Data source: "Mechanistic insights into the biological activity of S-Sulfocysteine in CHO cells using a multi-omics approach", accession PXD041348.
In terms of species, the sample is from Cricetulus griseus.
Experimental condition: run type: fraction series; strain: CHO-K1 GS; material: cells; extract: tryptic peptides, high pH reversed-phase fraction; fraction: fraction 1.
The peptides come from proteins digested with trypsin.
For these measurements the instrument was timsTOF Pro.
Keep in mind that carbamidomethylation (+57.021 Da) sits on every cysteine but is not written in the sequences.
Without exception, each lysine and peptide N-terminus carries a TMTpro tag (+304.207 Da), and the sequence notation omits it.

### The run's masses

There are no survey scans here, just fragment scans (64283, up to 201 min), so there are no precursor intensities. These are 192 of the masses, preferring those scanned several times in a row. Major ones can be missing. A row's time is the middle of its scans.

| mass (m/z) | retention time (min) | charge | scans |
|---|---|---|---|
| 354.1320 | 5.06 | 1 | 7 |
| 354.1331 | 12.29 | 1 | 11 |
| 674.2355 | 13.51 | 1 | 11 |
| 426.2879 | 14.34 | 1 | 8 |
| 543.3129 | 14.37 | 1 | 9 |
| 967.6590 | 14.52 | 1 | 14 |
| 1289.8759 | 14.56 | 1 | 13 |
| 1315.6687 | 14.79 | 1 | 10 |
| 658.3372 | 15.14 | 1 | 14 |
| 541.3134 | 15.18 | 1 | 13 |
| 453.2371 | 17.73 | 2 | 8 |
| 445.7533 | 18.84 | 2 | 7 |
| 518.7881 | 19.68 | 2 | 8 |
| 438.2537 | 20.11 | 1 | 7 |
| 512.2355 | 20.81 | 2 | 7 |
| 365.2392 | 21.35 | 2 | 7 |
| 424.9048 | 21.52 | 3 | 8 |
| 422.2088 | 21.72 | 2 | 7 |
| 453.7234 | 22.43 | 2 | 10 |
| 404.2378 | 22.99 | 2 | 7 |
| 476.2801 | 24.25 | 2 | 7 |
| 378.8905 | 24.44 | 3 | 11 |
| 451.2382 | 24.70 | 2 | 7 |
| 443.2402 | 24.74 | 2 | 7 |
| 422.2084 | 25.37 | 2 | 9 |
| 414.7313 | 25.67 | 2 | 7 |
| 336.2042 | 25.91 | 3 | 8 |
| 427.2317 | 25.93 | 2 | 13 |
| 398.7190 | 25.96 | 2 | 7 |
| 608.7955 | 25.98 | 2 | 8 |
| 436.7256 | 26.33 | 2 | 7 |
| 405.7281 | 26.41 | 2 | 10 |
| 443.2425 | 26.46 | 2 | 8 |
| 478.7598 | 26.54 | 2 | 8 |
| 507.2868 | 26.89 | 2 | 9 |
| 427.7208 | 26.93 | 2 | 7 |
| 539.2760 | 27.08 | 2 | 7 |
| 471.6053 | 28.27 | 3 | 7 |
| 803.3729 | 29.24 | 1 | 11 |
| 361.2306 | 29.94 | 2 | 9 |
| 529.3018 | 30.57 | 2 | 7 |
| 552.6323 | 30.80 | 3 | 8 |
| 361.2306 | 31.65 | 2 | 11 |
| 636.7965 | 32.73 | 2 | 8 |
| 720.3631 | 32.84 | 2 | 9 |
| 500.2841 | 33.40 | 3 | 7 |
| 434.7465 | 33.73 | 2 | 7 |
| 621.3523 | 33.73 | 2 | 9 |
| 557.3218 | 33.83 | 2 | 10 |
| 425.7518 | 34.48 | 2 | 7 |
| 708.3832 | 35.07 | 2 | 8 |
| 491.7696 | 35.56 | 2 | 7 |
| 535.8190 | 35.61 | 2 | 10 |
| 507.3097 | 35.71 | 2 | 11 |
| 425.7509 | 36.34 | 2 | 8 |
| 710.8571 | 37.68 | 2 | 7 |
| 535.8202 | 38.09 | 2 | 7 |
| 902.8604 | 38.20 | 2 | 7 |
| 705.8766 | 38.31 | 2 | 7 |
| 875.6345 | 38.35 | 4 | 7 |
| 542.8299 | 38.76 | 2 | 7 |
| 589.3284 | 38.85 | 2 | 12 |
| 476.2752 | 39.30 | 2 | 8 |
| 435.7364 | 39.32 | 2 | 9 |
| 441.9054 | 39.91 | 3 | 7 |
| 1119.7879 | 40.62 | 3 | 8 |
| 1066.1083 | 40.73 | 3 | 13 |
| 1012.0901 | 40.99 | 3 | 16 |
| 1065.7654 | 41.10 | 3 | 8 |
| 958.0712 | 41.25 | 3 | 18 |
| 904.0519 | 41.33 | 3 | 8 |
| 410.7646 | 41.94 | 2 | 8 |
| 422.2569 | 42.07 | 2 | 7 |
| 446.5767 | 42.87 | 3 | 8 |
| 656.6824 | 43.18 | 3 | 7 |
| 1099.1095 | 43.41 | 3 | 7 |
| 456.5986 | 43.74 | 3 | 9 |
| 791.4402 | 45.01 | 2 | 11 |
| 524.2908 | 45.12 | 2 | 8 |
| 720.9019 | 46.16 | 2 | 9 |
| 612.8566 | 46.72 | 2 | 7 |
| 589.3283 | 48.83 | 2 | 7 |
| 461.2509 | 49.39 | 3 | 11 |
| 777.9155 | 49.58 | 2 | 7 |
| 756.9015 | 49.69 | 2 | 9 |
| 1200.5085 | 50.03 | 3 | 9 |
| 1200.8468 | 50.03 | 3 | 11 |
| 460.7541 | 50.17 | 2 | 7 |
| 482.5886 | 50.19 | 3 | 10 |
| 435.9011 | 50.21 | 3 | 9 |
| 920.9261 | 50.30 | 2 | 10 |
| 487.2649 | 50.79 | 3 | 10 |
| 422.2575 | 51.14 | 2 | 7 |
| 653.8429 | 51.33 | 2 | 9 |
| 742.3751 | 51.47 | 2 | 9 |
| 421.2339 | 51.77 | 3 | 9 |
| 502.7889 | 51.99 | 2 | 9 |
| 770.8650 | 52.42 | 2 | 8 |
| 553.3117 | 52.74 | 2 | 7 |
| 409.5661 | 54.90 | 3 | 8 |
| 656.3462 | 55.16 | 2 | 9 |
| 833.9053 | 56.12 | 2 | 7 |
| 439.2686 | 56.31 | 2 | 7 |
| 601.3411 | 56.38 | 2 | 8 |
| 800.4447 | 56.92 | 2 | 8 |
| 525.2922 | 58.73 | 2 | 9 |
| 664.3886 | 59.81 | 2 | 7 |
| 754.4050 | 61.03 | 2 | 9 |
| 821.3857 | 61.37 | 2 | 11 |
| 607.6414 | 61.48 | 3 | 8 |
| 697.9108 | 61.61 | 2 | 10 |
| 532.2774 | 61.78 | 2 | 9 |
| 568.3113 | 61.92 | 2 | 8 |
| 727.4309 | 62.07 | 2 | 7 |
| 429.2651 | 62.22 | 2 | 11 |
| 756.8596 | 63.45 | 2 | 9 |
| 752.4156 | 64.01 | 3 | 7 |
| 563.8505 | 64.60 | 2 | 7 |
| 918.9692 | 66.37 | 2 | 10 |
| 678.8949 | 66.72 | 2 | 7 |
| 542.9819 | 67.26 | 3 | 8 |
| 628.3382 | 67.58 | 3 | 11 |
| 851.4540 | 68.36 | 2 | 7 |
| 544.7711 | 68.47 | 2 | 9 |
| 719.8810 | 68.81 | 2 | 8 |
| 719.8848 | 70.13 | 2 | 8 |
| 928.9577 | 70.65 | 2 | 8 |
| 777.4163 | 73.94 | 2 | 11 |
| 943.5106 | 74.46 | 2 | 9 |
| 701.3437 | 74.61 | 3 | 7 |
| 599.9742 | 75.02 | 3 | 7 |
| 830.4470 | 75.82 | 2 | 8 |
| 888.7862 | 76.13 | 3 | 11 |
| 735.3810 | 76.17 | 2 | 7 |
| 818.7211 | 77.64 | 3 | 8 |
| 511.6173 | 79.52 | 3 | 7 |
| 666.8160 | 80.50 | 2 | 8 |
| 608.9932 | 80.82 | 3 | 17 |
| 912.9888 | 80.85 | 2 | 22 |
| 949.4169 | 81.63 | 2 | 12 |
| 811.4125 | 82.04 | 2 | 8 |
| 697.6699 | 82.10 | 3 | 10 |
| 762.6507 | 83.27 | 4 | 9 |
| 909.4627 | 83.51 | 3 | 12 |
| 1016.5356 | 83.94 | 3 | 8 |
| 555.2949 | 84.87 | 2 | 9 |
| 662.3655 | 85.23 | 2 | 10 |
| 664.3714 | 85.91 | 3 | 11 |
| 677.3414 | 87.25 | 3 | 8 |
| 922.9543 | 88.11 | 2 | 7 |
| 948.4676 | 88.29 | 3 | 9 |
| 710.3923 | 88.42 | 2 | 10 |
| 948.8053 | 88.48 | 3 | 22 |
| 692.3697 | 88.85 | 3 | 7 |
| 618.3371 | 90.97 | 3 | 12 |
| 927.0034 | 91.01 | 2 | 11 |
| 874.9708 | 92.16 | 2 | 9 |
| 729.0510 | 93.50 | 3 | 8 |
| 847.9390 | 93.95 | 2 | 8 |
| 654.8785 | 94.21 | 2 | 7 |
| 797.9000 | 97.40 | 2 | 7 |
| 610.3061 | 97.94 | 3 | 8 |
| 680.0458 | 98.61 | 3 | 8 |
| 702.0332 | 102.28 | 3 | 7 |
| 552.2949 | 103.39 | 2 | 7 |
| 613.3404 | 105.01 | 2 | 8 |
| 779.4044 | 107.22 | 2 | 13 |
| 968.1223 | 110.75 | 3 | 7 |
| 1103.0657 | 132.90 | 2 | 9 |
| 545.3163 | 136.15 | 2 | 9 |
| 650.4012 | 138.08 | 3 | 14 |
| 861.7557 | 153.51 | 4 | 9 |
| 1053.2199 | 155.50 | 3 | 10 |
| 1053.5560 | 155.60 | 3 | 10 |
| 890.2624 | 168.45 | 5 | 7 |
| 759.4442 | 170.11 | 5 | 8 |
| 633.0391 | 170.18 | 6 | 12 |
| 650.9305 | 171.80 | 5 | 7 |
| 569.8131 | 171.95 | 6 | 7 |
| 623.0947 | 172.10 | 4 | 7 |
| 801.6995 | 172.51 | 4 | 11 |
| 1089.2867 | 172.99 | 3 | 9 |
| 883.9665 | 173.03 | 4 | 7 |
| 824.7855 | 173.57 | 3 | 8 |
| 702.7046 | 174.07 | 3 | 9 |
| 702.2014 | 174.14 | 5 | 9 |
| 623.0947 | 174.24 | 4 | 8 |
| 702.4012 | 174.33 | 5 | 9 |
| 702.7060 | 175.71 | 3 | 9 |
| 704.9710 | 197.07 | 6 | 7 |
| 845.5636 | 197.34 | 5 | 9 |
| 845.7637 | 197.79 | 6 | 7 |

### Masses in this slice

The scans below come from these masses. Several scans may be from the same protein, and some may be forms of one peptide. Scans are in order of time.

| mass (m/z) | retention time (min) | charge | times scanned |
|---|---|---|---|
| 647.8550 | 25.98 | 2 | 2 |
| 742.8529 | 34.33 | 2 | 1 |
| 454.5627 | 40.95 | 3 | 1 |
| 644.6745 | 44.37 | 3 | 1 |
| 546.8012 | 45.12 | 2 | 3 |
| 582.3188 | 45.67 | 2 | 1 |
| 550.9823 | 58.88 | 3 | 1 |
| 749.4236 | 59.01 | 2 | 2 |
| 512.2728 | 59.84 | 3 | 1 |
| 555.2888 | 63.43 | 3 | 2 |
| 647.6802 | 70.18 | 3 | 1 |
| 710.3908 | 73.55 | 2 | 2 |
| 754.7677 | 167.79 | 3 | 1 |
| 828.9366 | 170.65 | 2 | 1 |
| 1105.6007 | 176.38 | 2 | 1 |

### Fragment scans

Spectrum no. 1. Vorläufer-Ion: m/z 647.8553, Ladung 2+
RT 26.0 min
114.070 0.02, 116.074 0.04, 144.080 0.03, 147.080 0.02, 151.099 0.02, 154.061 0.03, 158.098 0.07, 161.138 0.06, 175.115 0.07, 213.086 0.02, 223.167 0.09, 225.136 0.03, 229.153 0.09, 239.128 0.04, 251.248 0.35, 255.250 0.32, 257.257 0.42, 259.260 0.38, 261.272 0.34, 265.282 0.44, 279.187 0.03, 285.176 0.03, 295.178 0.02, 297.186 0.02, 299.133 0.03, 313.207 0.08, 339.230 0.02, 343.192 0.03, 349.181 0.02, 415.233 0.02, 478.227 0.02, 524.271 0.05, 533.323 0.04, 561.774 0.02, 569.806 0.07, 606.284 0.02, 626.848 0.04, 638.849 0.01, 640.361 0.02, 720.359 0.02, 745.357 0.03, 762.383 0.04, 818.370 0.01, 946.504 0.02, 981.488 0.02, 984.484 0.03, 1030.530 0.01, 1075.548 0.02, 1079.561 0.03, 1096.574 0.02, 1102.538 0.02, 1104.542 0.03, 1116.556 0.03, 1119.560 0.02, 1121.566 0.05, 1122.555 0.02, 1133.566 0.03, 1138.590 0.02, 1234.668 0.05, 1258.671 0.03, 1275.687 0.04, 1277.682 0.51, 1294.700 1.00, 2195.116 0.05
Proposed peptide: IDRQESSR 0.90
Peaks accounted for: 349.181 y3, 478.227 y4, 533.323 b2, 606.284 y5, 638.849 precursor-H2O++, 745.357 y6-NH3, 762.383 y6, 1294.700 precursor

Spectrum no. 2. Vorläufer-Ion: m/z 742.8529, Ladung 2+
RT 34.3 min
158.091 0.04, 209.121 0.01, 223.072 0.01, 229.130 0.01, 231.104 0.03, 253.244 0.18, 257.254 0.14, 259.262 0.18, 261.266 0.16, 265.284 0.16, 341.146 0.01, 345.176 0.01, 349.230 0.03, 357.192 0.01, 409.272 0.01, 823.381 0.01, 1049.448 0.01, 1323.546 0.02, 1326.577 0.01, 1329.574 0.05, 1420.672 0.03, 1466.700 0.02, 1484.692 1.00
Proposed peptide: MEEESQSQGR 0.60; alternatively other 0.40
Peaks accounted for: 158.091 y1-NH3, 823.381 b4, 1049.448 y9, 1484.692 precursor

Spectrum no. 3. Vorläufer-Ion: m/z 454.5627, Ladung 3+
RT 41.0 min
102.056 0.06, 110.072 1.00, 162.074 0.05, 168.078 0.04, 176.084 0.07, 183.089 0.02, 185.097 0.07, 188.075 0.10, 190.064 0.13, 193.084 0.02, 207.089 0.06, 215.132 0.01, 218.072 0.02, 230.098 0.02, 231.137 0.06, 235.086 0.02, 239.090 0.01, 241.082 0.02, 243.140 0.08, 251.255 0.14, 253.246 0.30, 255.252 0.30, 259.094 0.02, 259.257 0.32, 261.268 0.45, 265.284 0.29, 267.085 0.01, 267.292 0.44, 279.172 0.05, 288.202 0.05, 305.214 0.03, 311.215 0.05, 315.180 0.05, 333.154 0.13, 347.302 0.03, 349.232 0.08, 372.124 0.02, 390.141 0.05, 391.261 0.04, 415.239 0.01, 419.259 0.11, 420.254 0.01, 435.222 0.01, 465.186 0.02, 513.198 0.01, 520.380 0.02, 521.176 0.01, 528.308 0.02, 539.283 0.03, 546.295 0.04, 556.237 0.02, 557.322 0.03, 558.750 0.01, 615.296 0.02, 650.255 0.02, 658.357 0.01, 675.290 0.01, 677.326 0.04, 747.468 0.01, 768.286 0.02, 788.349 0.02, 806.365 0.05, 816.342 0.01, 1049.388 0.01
Proposed peptide: NHEMEEIR 0.95
Peaks accounted for: 102.056 imm E, 110.072 imm H, 288.202 y2, 305.214 intact tag, 391.261 a1, 419.259 b1, 539.283 b2-NH3, 546.295 y4, 677.326 y5, 788.349 y6-H2O, 806.365 y6

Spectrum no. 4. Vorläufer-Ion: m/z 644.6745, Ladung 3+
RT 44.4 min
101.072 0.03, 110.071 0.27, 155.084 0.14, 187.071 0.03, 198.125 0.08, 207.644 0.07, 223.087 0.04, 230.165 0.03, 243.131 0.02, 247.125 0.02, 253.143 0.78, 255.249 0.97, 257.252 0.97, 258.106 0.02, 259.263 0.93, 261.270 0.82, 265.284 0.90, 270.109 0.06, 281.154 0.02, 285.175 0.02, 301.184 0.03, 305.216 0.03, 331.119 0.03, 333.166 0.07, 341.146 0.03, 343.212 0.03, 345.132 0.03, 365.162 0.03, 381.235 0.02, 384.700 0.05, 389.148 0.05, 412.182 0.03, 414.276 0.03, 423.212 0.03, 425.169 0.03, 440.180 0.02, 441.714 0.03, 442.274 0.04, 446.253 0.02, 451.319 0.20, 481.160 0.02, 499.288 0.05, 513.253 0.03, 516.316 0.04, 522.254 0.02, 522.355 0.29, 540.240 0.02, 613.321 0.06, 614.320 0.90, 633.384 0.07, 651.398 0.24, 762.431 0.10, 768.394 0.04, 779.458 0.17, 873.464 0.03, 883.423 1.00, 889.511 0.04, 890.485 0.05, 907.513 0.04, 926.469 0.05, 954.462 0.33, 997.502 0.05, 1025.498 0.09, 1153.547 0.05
Proposed peptide: HGDPGDAAQQEAK 0.99
Peaks accounted for: 101.072 imm Q, 110.071 imm H, 258.106 internal DAA, 270.109 internal GDP, 305.216 intact tag, 341.146 internal PGDA, 384.700 b5++, 412.182 internal PGDAA, 414.276 a1, 442.274 b1, 451.319 y1, 499.288 b2, 513.253 b8++, 522.355 y2, 540.240 internal PGDAAQ, 614.320 b3, 633.384 y3-H2O, 651.398 y3, 762.431 y4-NH3, 768.394 b5, 779.458 y4, 883.423 b6, 889.511 y5-H2O, 890.485 y5-NH3, 907.513 y5, 926.469 a7, 954.462 b7, 997.502 a8, 1025.498 b8, 1153.547 b9

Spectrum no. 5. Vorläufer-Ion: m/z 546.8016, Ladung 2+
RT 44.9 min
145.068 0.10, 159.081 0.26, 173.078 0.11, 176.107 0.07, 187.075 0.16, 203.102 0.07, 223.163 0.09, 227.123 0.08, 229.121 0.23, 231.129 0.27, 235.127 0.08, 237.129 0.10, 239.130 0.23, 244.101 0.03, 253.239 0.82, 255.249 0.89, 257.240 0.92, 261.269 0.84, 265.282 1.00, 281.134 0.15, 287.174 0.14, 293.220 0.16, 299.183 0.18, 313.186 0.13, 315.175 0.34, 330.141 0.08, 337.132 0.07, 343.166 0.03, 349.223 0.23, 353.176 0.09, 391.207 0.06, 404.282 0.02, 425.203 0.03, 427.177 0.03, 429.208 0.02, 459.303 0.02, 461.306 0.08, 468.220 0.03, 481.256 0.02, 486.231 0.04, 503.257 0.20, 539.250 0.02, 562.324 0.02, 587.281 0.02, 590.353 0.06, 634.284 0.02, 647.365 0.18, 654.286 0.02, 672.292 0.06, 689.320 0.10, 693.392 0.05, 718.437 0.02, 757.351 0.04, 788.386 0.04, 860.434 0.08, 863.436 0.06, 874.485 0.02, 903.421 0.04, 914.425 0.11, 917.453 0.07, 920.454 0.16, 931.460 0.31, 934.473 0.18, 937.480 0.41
Proposed peptide: VGEGVGDR 0.30; alternatively other 0.70
Peaks accounted for: 330.141 y3-NH3, 404.282 b1, 429.208 y4-NH3, 461.306 b2, 486.231 y5-NH3, 503.257 y5, 590.353 b3, 647.365 b4, 672.292 y7-NH3, 689.320 y7

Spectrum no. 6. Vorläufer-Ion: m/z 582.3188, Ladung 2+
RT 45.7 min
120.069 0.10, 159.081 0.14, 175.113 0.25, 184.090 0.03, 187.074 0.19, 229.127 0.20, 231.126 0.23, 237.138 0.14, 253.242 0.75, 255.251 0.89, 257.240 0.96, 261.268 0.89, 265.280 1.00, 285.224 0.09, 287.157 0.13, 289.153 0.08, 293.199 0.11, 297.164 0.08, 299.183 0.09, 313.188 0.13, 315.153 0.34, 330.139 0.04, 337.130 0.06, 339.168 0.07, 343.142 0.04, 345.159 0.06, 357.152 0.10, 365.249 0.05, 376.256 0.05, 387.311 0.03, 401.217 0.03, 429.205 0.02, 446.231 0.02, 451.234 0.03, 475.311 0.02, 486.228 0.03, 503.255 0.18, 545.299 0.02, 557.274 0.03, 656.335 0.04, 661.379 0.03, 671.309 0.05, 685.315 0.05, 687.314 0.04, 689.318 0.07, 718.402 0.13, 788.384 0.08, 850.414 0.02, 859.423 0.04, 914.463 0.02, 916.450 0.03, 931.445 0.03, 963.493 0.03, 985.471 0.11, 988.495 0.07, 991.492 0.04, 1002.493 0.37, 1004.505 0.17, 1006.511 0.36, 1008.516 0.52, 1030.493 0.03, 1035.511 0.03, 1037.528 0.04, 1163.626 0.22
Proposed peptide: AVGEGVGDR 0.50; alternatively other 0.50
Peaks accounted for: 330.139 y3-NH3, 345.159 y7++, 376.256 b1, 429.205 y4-NH3, 446.231 y4, 475.311 b2, 486.228 y5-NH3, 503.255 y5, 661.379 b4, 671.309 y7-H2O, 689.318 y7, 718.402 b5, 788.384 y8, 1163.626 precursor

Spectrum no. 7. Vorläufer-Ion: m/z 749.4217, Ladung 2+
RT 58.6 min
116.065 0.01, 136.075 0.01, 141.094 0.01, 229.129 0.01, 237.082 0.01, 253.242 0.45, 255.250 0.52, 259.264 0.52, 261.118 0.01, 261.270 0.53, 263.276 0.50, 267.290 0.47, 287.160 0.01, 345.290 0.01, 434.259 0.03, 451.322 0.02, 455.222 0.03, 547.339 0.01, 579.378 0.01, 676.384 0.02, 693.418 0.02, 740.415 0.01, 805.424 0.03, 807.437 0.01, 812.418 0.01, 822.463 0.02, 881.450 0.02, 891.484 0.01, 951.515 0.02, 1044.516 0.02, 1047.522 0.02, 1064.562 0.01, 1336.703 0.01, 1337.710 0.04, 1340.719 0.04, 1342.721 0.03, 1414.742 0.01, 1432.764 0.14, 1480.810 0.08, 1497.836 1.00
Proposed peptide: EIEENQK 0.90
Peaks accounted for: 434.259 b1, 451.322 y1, 547.339 b2, 579.378 y2, 676.384 b3, 693.418 y3, 740.415 precursor-H2O++, 805.424 b4, 822.463 y4, 951.515 y5, 1047.522 b6, 1497.836 precursor

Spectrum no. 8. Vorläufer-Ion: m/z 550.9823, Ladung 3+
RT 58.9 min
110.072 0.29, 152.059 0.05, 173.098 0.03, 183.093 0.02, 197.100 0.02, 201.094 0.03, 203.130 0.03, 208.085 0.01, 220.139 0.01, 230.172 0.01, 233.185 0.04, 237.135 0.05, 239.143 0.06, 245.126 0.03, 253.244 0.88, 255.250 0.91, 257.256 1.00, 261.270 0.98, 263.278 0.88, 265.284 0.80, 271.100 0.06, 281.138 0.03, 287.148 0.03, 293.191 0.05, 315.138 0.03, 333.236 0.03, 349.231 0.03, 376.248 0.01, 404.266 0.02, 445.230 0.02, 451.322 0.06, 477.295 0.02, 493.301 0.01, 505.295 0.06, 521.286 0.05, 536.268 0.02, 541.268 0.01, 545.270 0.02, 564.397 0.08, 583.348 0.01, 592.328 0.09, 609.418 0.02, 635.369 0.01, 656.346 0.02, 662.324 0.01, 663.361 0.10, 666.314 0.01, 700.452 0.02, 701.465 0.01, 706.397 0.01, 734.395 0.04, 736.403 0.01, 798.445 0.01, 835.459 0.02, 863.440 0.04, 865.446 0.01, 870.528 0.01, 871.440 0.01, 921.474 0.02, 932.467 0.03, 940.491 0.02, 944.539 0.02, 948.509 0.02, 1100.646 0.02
Proposed peptide: SEAAAESHLK 0.90
Peaks accounted for: 110.072 imm H, 451.322 y1, 493.301 a2, 521.286 b2, 564.397 y2, 592.328 b3, 635.369 a4, 663.361 b4, 701.465 y3, 734.395 b5, 863.440 b6, 932.467 b7-H2O

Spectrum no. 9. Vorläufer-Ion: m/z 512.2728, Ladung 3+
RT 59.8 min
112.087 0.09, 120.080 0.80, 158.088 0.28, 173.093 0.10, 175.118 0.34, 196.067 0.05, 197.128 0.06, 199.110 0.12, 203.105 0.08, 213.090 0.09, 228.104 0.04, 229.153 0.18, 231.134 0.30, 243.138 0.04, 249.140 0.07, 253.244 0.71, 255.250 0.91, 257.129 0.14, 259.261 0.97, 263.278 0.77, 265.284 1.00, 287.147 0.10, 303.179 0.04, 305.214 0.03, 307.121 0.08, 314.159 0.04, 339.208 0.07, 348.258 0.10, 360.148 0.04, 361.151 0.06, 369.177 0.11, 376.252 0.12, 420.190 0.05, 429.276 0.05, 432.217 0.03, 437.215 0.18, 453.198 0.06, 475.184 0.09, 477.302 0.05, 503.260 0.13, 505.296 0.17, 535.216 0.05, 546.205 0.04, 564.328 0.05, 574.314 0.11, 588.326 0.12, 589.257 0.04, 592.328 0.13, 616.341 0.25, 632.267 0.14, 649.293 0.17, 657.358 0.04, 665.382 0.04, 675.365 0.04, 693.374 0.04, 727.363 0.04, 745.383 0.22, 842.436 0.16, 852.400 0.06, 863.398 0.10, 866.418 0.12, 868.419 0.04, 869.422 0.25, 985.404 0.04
Proposed peptide: AESTPEIAEQR 0.99
Peaks accounted for: 112.087 imm R-NH3, 175.118 y1, 303.179 y2, 305.214 intact tag, 348.258 a1, 376.252 b1, 432.217 y3, 477.302 a2, 503.260 y4, 505.296 b2, 564.328 a3, 574.314 b3-H2O, 592.328 b3, 616.341 y5, 665.382 a4, 675.365 b4-H2O, 693.374 b4, 727.363 y6-H2O, 745.383 y6, 842.436 y7

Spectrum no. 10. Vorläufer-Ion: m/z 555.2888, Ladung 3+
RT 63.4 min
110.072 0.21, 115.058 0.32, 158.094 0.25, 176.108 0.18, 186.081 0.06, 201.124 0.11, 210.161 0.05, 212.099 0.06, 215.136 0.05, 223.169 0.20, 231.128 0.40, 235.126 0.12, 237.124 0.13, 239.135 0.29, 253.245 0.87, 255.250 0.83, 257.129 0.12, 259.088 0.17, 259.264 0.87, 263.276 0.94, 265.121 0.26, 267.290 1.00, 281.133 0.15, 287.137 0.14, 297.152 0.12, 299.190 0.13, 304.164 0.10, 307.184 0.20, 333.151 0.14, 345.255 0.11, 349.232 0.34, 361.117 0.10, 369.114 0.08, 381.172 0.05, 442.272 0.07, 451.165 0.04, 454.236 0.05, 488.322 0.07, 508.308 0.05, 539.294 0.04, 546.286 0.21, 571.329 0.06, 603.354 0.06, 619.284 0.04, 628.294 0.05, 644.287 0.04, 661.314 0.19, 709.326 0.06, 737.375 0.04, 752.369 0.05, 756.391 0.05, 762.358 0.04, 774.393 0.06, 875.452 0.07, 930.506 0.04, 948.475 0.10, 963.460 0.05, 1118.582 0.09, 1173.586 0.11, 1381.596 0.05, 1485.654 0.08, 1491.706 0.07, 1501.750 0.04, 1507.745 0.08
Proposed peptide: ADQDRLDLEER 0.90
Peaks accounted for: 158.094 y1-NH3, 287.137 y2-NH3, 304.164 y2, 546.286 y4, 644.287 y5-NH3, 661.314 y5, 756.391 y6-H2O, 774.393 y6, 930.506 y7, 1118.582 b7, 1173.586 y9

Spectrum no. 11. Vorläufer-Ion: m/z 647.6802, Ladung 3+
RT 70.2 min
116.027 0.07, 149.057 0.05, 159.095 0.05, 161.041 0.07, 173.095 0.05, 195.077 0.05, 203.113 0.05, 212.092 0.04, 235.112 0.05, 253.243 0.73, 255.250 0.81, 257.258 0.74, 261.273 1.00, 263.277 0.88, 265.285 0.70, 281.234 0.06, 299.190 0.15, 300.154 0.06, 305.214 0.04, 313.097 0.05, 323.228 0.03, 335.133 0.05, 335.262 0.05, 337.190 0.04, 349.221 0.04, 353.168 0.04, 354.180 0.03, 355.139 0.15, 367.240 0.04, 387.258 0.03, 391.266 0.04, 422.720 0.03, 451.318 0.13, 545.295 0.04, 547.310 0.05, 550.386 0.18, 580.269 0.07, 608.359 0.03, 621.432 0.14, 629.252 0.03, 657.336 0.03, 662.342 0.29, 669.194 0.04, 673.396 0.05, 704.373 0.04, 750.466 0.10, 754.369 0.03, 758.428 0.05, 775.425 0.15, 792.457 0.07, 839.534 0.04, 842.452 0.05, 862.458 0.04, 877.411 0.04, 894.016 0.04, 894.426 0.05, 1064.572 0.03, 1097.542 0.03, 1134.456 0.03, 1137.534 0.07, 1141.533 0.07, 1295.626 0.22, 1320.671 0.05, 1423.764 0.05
Proposed peptide: NQDLCQQEAVK 0.90
Peaks accounted for: 305.214 intact tag, 391.266 a1, 451.318 y1, 547.310 b2, 550.386 y2, 662.342 b3, 750.466 y4, 775.425 b4

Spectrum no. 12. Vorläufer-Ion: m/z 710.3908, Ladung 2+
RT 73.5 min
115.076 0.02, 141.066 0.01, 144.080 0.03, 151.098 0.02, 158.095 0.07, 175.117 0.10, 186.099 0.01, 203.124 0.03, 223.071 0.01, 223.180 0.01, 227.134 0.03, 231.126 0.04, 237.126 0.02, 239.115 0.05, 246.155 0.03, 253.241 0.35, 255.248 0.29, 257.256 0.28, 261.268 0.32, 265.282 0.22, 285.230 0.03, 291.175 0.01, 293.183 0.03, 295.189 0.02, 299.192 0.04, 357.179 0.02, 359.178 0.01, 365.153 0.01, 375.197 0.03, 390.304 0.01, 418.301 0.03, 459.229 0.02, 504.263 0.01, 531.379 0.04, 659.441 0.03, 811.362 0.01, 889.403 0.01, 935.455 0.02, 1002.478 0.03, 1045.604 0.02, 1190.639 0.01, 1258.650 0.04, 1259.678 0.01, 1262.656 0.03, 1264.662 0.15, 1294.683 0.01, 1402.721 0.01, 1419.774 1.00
Proposed peptide: LLQQEEEAR 0.90
Peaks accounted for: 158.095 y1-NH3, 175.117 y1, 246.155 y2, 375.197 y3, 390.304 a1, 418.301 b1, 531.379 b2, 659.441 b3, 889.403 y7, 1002.478 y8, 1045.604 b6, 1419.774 precursor

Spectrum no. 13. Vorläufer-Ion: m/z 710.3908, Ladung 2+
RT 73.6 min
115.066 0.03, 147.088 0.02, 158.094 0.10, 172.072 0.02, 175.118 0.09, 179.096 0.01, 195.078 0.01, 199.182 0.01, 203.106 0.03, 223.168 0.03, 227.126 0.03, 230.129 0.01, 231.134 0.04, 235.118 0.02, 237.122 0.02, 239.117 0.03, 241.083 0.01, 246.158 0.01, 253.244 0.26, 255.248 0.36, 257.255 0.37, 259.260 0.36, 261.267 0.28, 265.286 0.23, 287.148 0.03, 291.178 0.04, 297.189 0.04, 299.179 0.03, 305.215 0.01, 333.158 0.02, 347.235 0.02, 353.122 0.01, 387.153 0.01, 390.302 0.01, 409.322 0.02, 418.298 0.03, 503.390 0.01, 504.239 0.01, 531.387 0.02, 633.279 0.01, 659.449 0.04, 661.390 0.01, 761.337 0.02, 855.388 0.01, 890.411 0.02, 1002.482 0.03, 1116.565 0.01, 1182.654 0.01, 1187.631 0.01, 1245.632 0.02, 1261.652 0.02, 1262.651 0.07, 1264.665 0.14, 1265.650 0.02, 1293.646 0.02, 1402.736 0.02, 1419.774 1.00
Same precursor as scan 12 and at about the same time. Shared peaks include scan 12's b1, b2, b3, y1, y2 and y8.
Proposed peptide: LLQQEEEAR 0.90
Peaks accounted for: 158.094 y1-NH3, 175.118 y1, 246.158 y2, 305.215 intact tag, 390.302 a1, 418.298 b1, 503.390 a2, 504.239 y4, 531.387 b2, 633.279 y5, 659.449 b3, 761.337 y6, 1002.482 y8, 1419.774 precursor

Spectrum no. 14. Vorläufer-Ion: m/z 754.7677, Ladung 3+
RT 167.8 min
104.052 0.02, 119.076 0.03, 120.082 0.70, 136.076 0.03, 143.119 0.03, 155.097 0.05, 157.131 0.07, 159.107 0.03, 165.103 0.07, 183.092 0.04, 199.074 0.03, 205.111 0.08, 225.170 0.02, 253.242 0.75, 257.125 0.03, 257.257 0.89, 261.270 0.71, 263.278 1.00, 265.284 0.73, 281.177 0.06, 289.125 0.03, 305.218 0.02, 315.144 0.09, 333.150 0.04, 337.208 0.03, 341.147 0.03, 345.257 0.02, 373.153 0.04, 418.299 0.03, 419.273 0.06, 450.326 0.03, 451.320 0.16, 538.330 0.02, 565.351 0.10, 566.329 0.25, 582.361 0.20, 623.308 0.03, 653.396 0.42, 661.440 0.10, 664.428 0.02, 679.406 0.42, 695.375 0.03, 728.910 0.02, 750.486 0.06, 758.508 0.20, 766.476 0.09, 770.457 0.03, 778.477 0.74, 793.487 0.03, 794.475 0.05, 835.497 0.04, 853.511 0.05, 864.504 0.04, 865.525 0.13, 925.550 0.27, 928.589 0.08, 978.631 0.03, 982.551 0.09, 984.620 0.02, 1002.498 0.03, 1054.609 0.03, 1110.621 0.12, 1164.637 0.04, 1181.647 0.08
Proposed peptide: NFLVFQGAVESIAMK 0.99
Peaks accounted for: 104.052 imm M, 120.082 imm F, 257.125 internal QGA, 451.320 y1, 538.330 a2, 566.329 b2, 582.361 y2, 653.396 y3, 679.406 b3, 750.486 a4, 766.476 y4, 778.477 b4, 835.497 y5-H2O, 853.511 y5, 925.550 b5, 982.551 y6, 1110.621 b7, 1164.637 b8-NH3, 1181.647 b8

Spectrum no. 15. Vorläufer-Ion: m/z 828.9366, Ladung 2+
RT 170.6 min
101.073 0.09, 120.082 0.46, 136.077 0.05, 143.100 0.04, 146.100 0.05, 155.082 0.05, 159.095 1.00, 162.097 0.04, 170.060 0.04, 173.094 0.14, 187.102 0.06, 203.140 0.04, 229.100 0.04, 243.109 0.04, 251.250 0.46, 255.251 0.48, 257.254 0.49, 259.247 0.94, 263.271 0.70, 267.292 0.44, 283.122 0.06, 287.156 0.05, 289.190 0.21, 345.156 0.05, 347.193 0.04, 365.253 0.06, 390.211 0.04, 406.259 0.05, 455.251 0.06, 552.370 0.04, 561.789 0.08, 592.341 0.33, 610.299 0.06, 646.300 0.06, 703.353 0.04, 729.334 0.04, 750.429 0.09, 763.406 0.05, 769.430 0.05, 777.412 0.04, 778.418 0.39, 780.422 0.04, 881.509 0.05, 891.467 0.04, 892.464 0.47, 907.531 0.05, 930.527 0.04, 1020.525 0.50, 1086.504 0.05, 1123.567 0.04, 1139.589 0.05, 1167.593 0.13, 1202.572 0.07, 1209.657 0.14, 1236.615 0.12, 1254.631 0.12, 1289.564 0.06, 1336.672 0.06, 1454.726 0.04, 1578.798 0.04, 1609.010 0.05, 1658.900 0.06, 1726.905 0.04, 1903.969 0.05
Proposed peptide: TWWNQFSVTAL 0.99
Peaks accounted for: 120.082 imm F, 203.140 y2, 406.259 b1, 592.341 b2, 750.429 a3, 778.418 b3, 892.464 b4, 1020.525 b5, 1139.589 a6, 1167.593 b6, 1236.615 b7-H2O, 1254.631 b7, 1336.672 b8-NH3, 1454.726 b9

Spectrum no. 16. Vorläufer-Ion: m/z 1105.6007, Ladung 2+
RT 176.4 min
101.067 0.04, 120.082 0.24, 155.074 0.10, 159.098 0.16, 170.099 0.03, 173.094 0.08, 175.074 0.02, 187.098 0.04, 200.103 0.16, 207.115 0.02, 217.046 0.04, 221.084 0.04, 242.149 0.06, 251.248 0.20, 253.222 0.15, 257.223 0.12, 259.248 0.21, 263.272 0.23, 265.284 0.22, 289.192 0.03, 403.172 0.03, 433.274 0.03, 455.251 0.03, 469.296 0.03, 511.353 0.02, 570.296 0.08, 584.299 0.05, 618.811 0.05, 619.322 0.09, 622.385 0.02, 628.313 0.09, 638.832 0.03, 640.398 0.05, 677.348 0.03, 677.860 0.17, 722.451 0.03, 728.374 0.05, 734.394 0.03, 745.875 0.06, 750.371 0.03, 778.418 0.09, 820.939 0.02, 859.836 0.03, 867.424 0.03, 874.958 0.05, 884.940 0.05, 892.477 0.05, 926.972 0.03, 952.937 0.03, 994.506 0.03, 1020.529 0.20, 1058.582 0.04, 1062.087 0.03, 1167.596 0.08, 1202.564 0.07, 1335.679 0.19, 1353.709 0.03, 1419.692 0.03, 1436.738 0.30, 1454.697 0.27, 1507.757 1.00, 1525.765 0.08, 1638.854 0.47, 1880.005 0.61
Compared with scan 15, this peptide measures about 553.33 Da heavier. The peaks in common include scan 15's b3, b4, b5 and b6.
Proposed peptide: TWWNQFSVTALQLLQA 0.99
Peaks accounted for: 120.082 imm F, 173.094 internal TA, 200.103 y2-H2O, 242.149 internal LQ, 778.418 b3, 892.477 b4, 1020.529 b5, 1167.596 b6, 1335.679 b8-H2O, 1353.709 b8, 1436.738 b9-H2O, 1507.757 b10-H2O, 1525.765 b10, 1638.854 b11, 1880.005 b13

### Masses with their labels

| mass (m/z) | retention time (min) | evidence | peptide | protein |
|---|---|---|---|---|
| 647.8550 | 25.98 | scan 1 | IDRQESSR | Smc1a |
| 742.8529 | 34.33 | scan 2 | MEEESQSQGR (uncertain) | Smc1a, if the peptide is right |
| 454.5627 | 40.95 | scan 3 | NHEMEEIR | Smc1a |
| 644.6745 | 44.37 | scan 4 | HGDPGDAAQQEAK | Pdcd5 |
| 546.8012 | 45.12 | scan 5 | VGEGVGDR (only a guess) | Synaptic vesicle membrane protein VAT-1 homolog (A0A8C2LCW7), if the peptide is right |
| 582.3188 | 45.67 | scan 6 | AVGEGVGDR (uncertain) | Synaptic vesicle membrane protein VAT-1 homolog (A0A8C2LCW7), if the peptide is right |
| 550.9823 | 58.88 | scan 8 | SEAAAESHLK | Protein disulfide-isomerase A5 (A0A061I5T5) |
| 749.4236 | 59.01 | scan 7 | EIEENQK | Smc1a |
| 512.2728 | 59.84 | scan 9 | AESTPEIAEQR | Gps1 |
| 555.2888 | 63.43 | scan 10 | ADQDRLDLEER | Smc1a |
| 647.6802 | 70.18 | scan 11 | NQDLCQQEAVK | Protein disulfide-isomerase A5 (A0A061I5T5) |
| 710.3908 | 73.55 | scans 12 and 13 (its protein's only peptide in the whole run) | LLQQEEEAR | Inner centromere protein (A0A8C2MS42) (rests on one peptide) |
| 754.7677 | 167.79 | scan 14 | NFLVFQGAVESIAMK | Smc1a |
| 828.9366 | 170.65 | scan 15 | TWWNQFSVTAL | Synaptic vesicle membrane protein VAT-1 homolog (A0A8C2LCW7) |
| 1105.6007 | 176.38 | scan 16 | TWWNQFSVTALQLLQA | Synaptic vesicle membrane protein VAT-1 homolog (A0A8C2LCW7) |

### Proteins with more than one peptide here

- Scans 1, 3, 7, 10 and 14: 5 peptides of Structural maintenance of chromosomes protein (Smc1a, G3H7U2). These scans cover residues 132-146, 402-412, 427-433, 489-496 and 888-895 of its 1233 residues. Scan 2 may belong here too.
- Scans 8 and 11: 2 peptides of Protein disulfide-isomerase A5 (H671_4g11747, A0A061I5T5). These scans cover residues 121-130 and 519-529 of its 577 residues.
- Scans 15 and 16: 2 peptides of Synaptic vesicle membrane protein VAT-1 homolog (A0A8C2LCW7). These scans cover residues 317-332 of its 406 residues. Scans 5 and 6 may belong here too.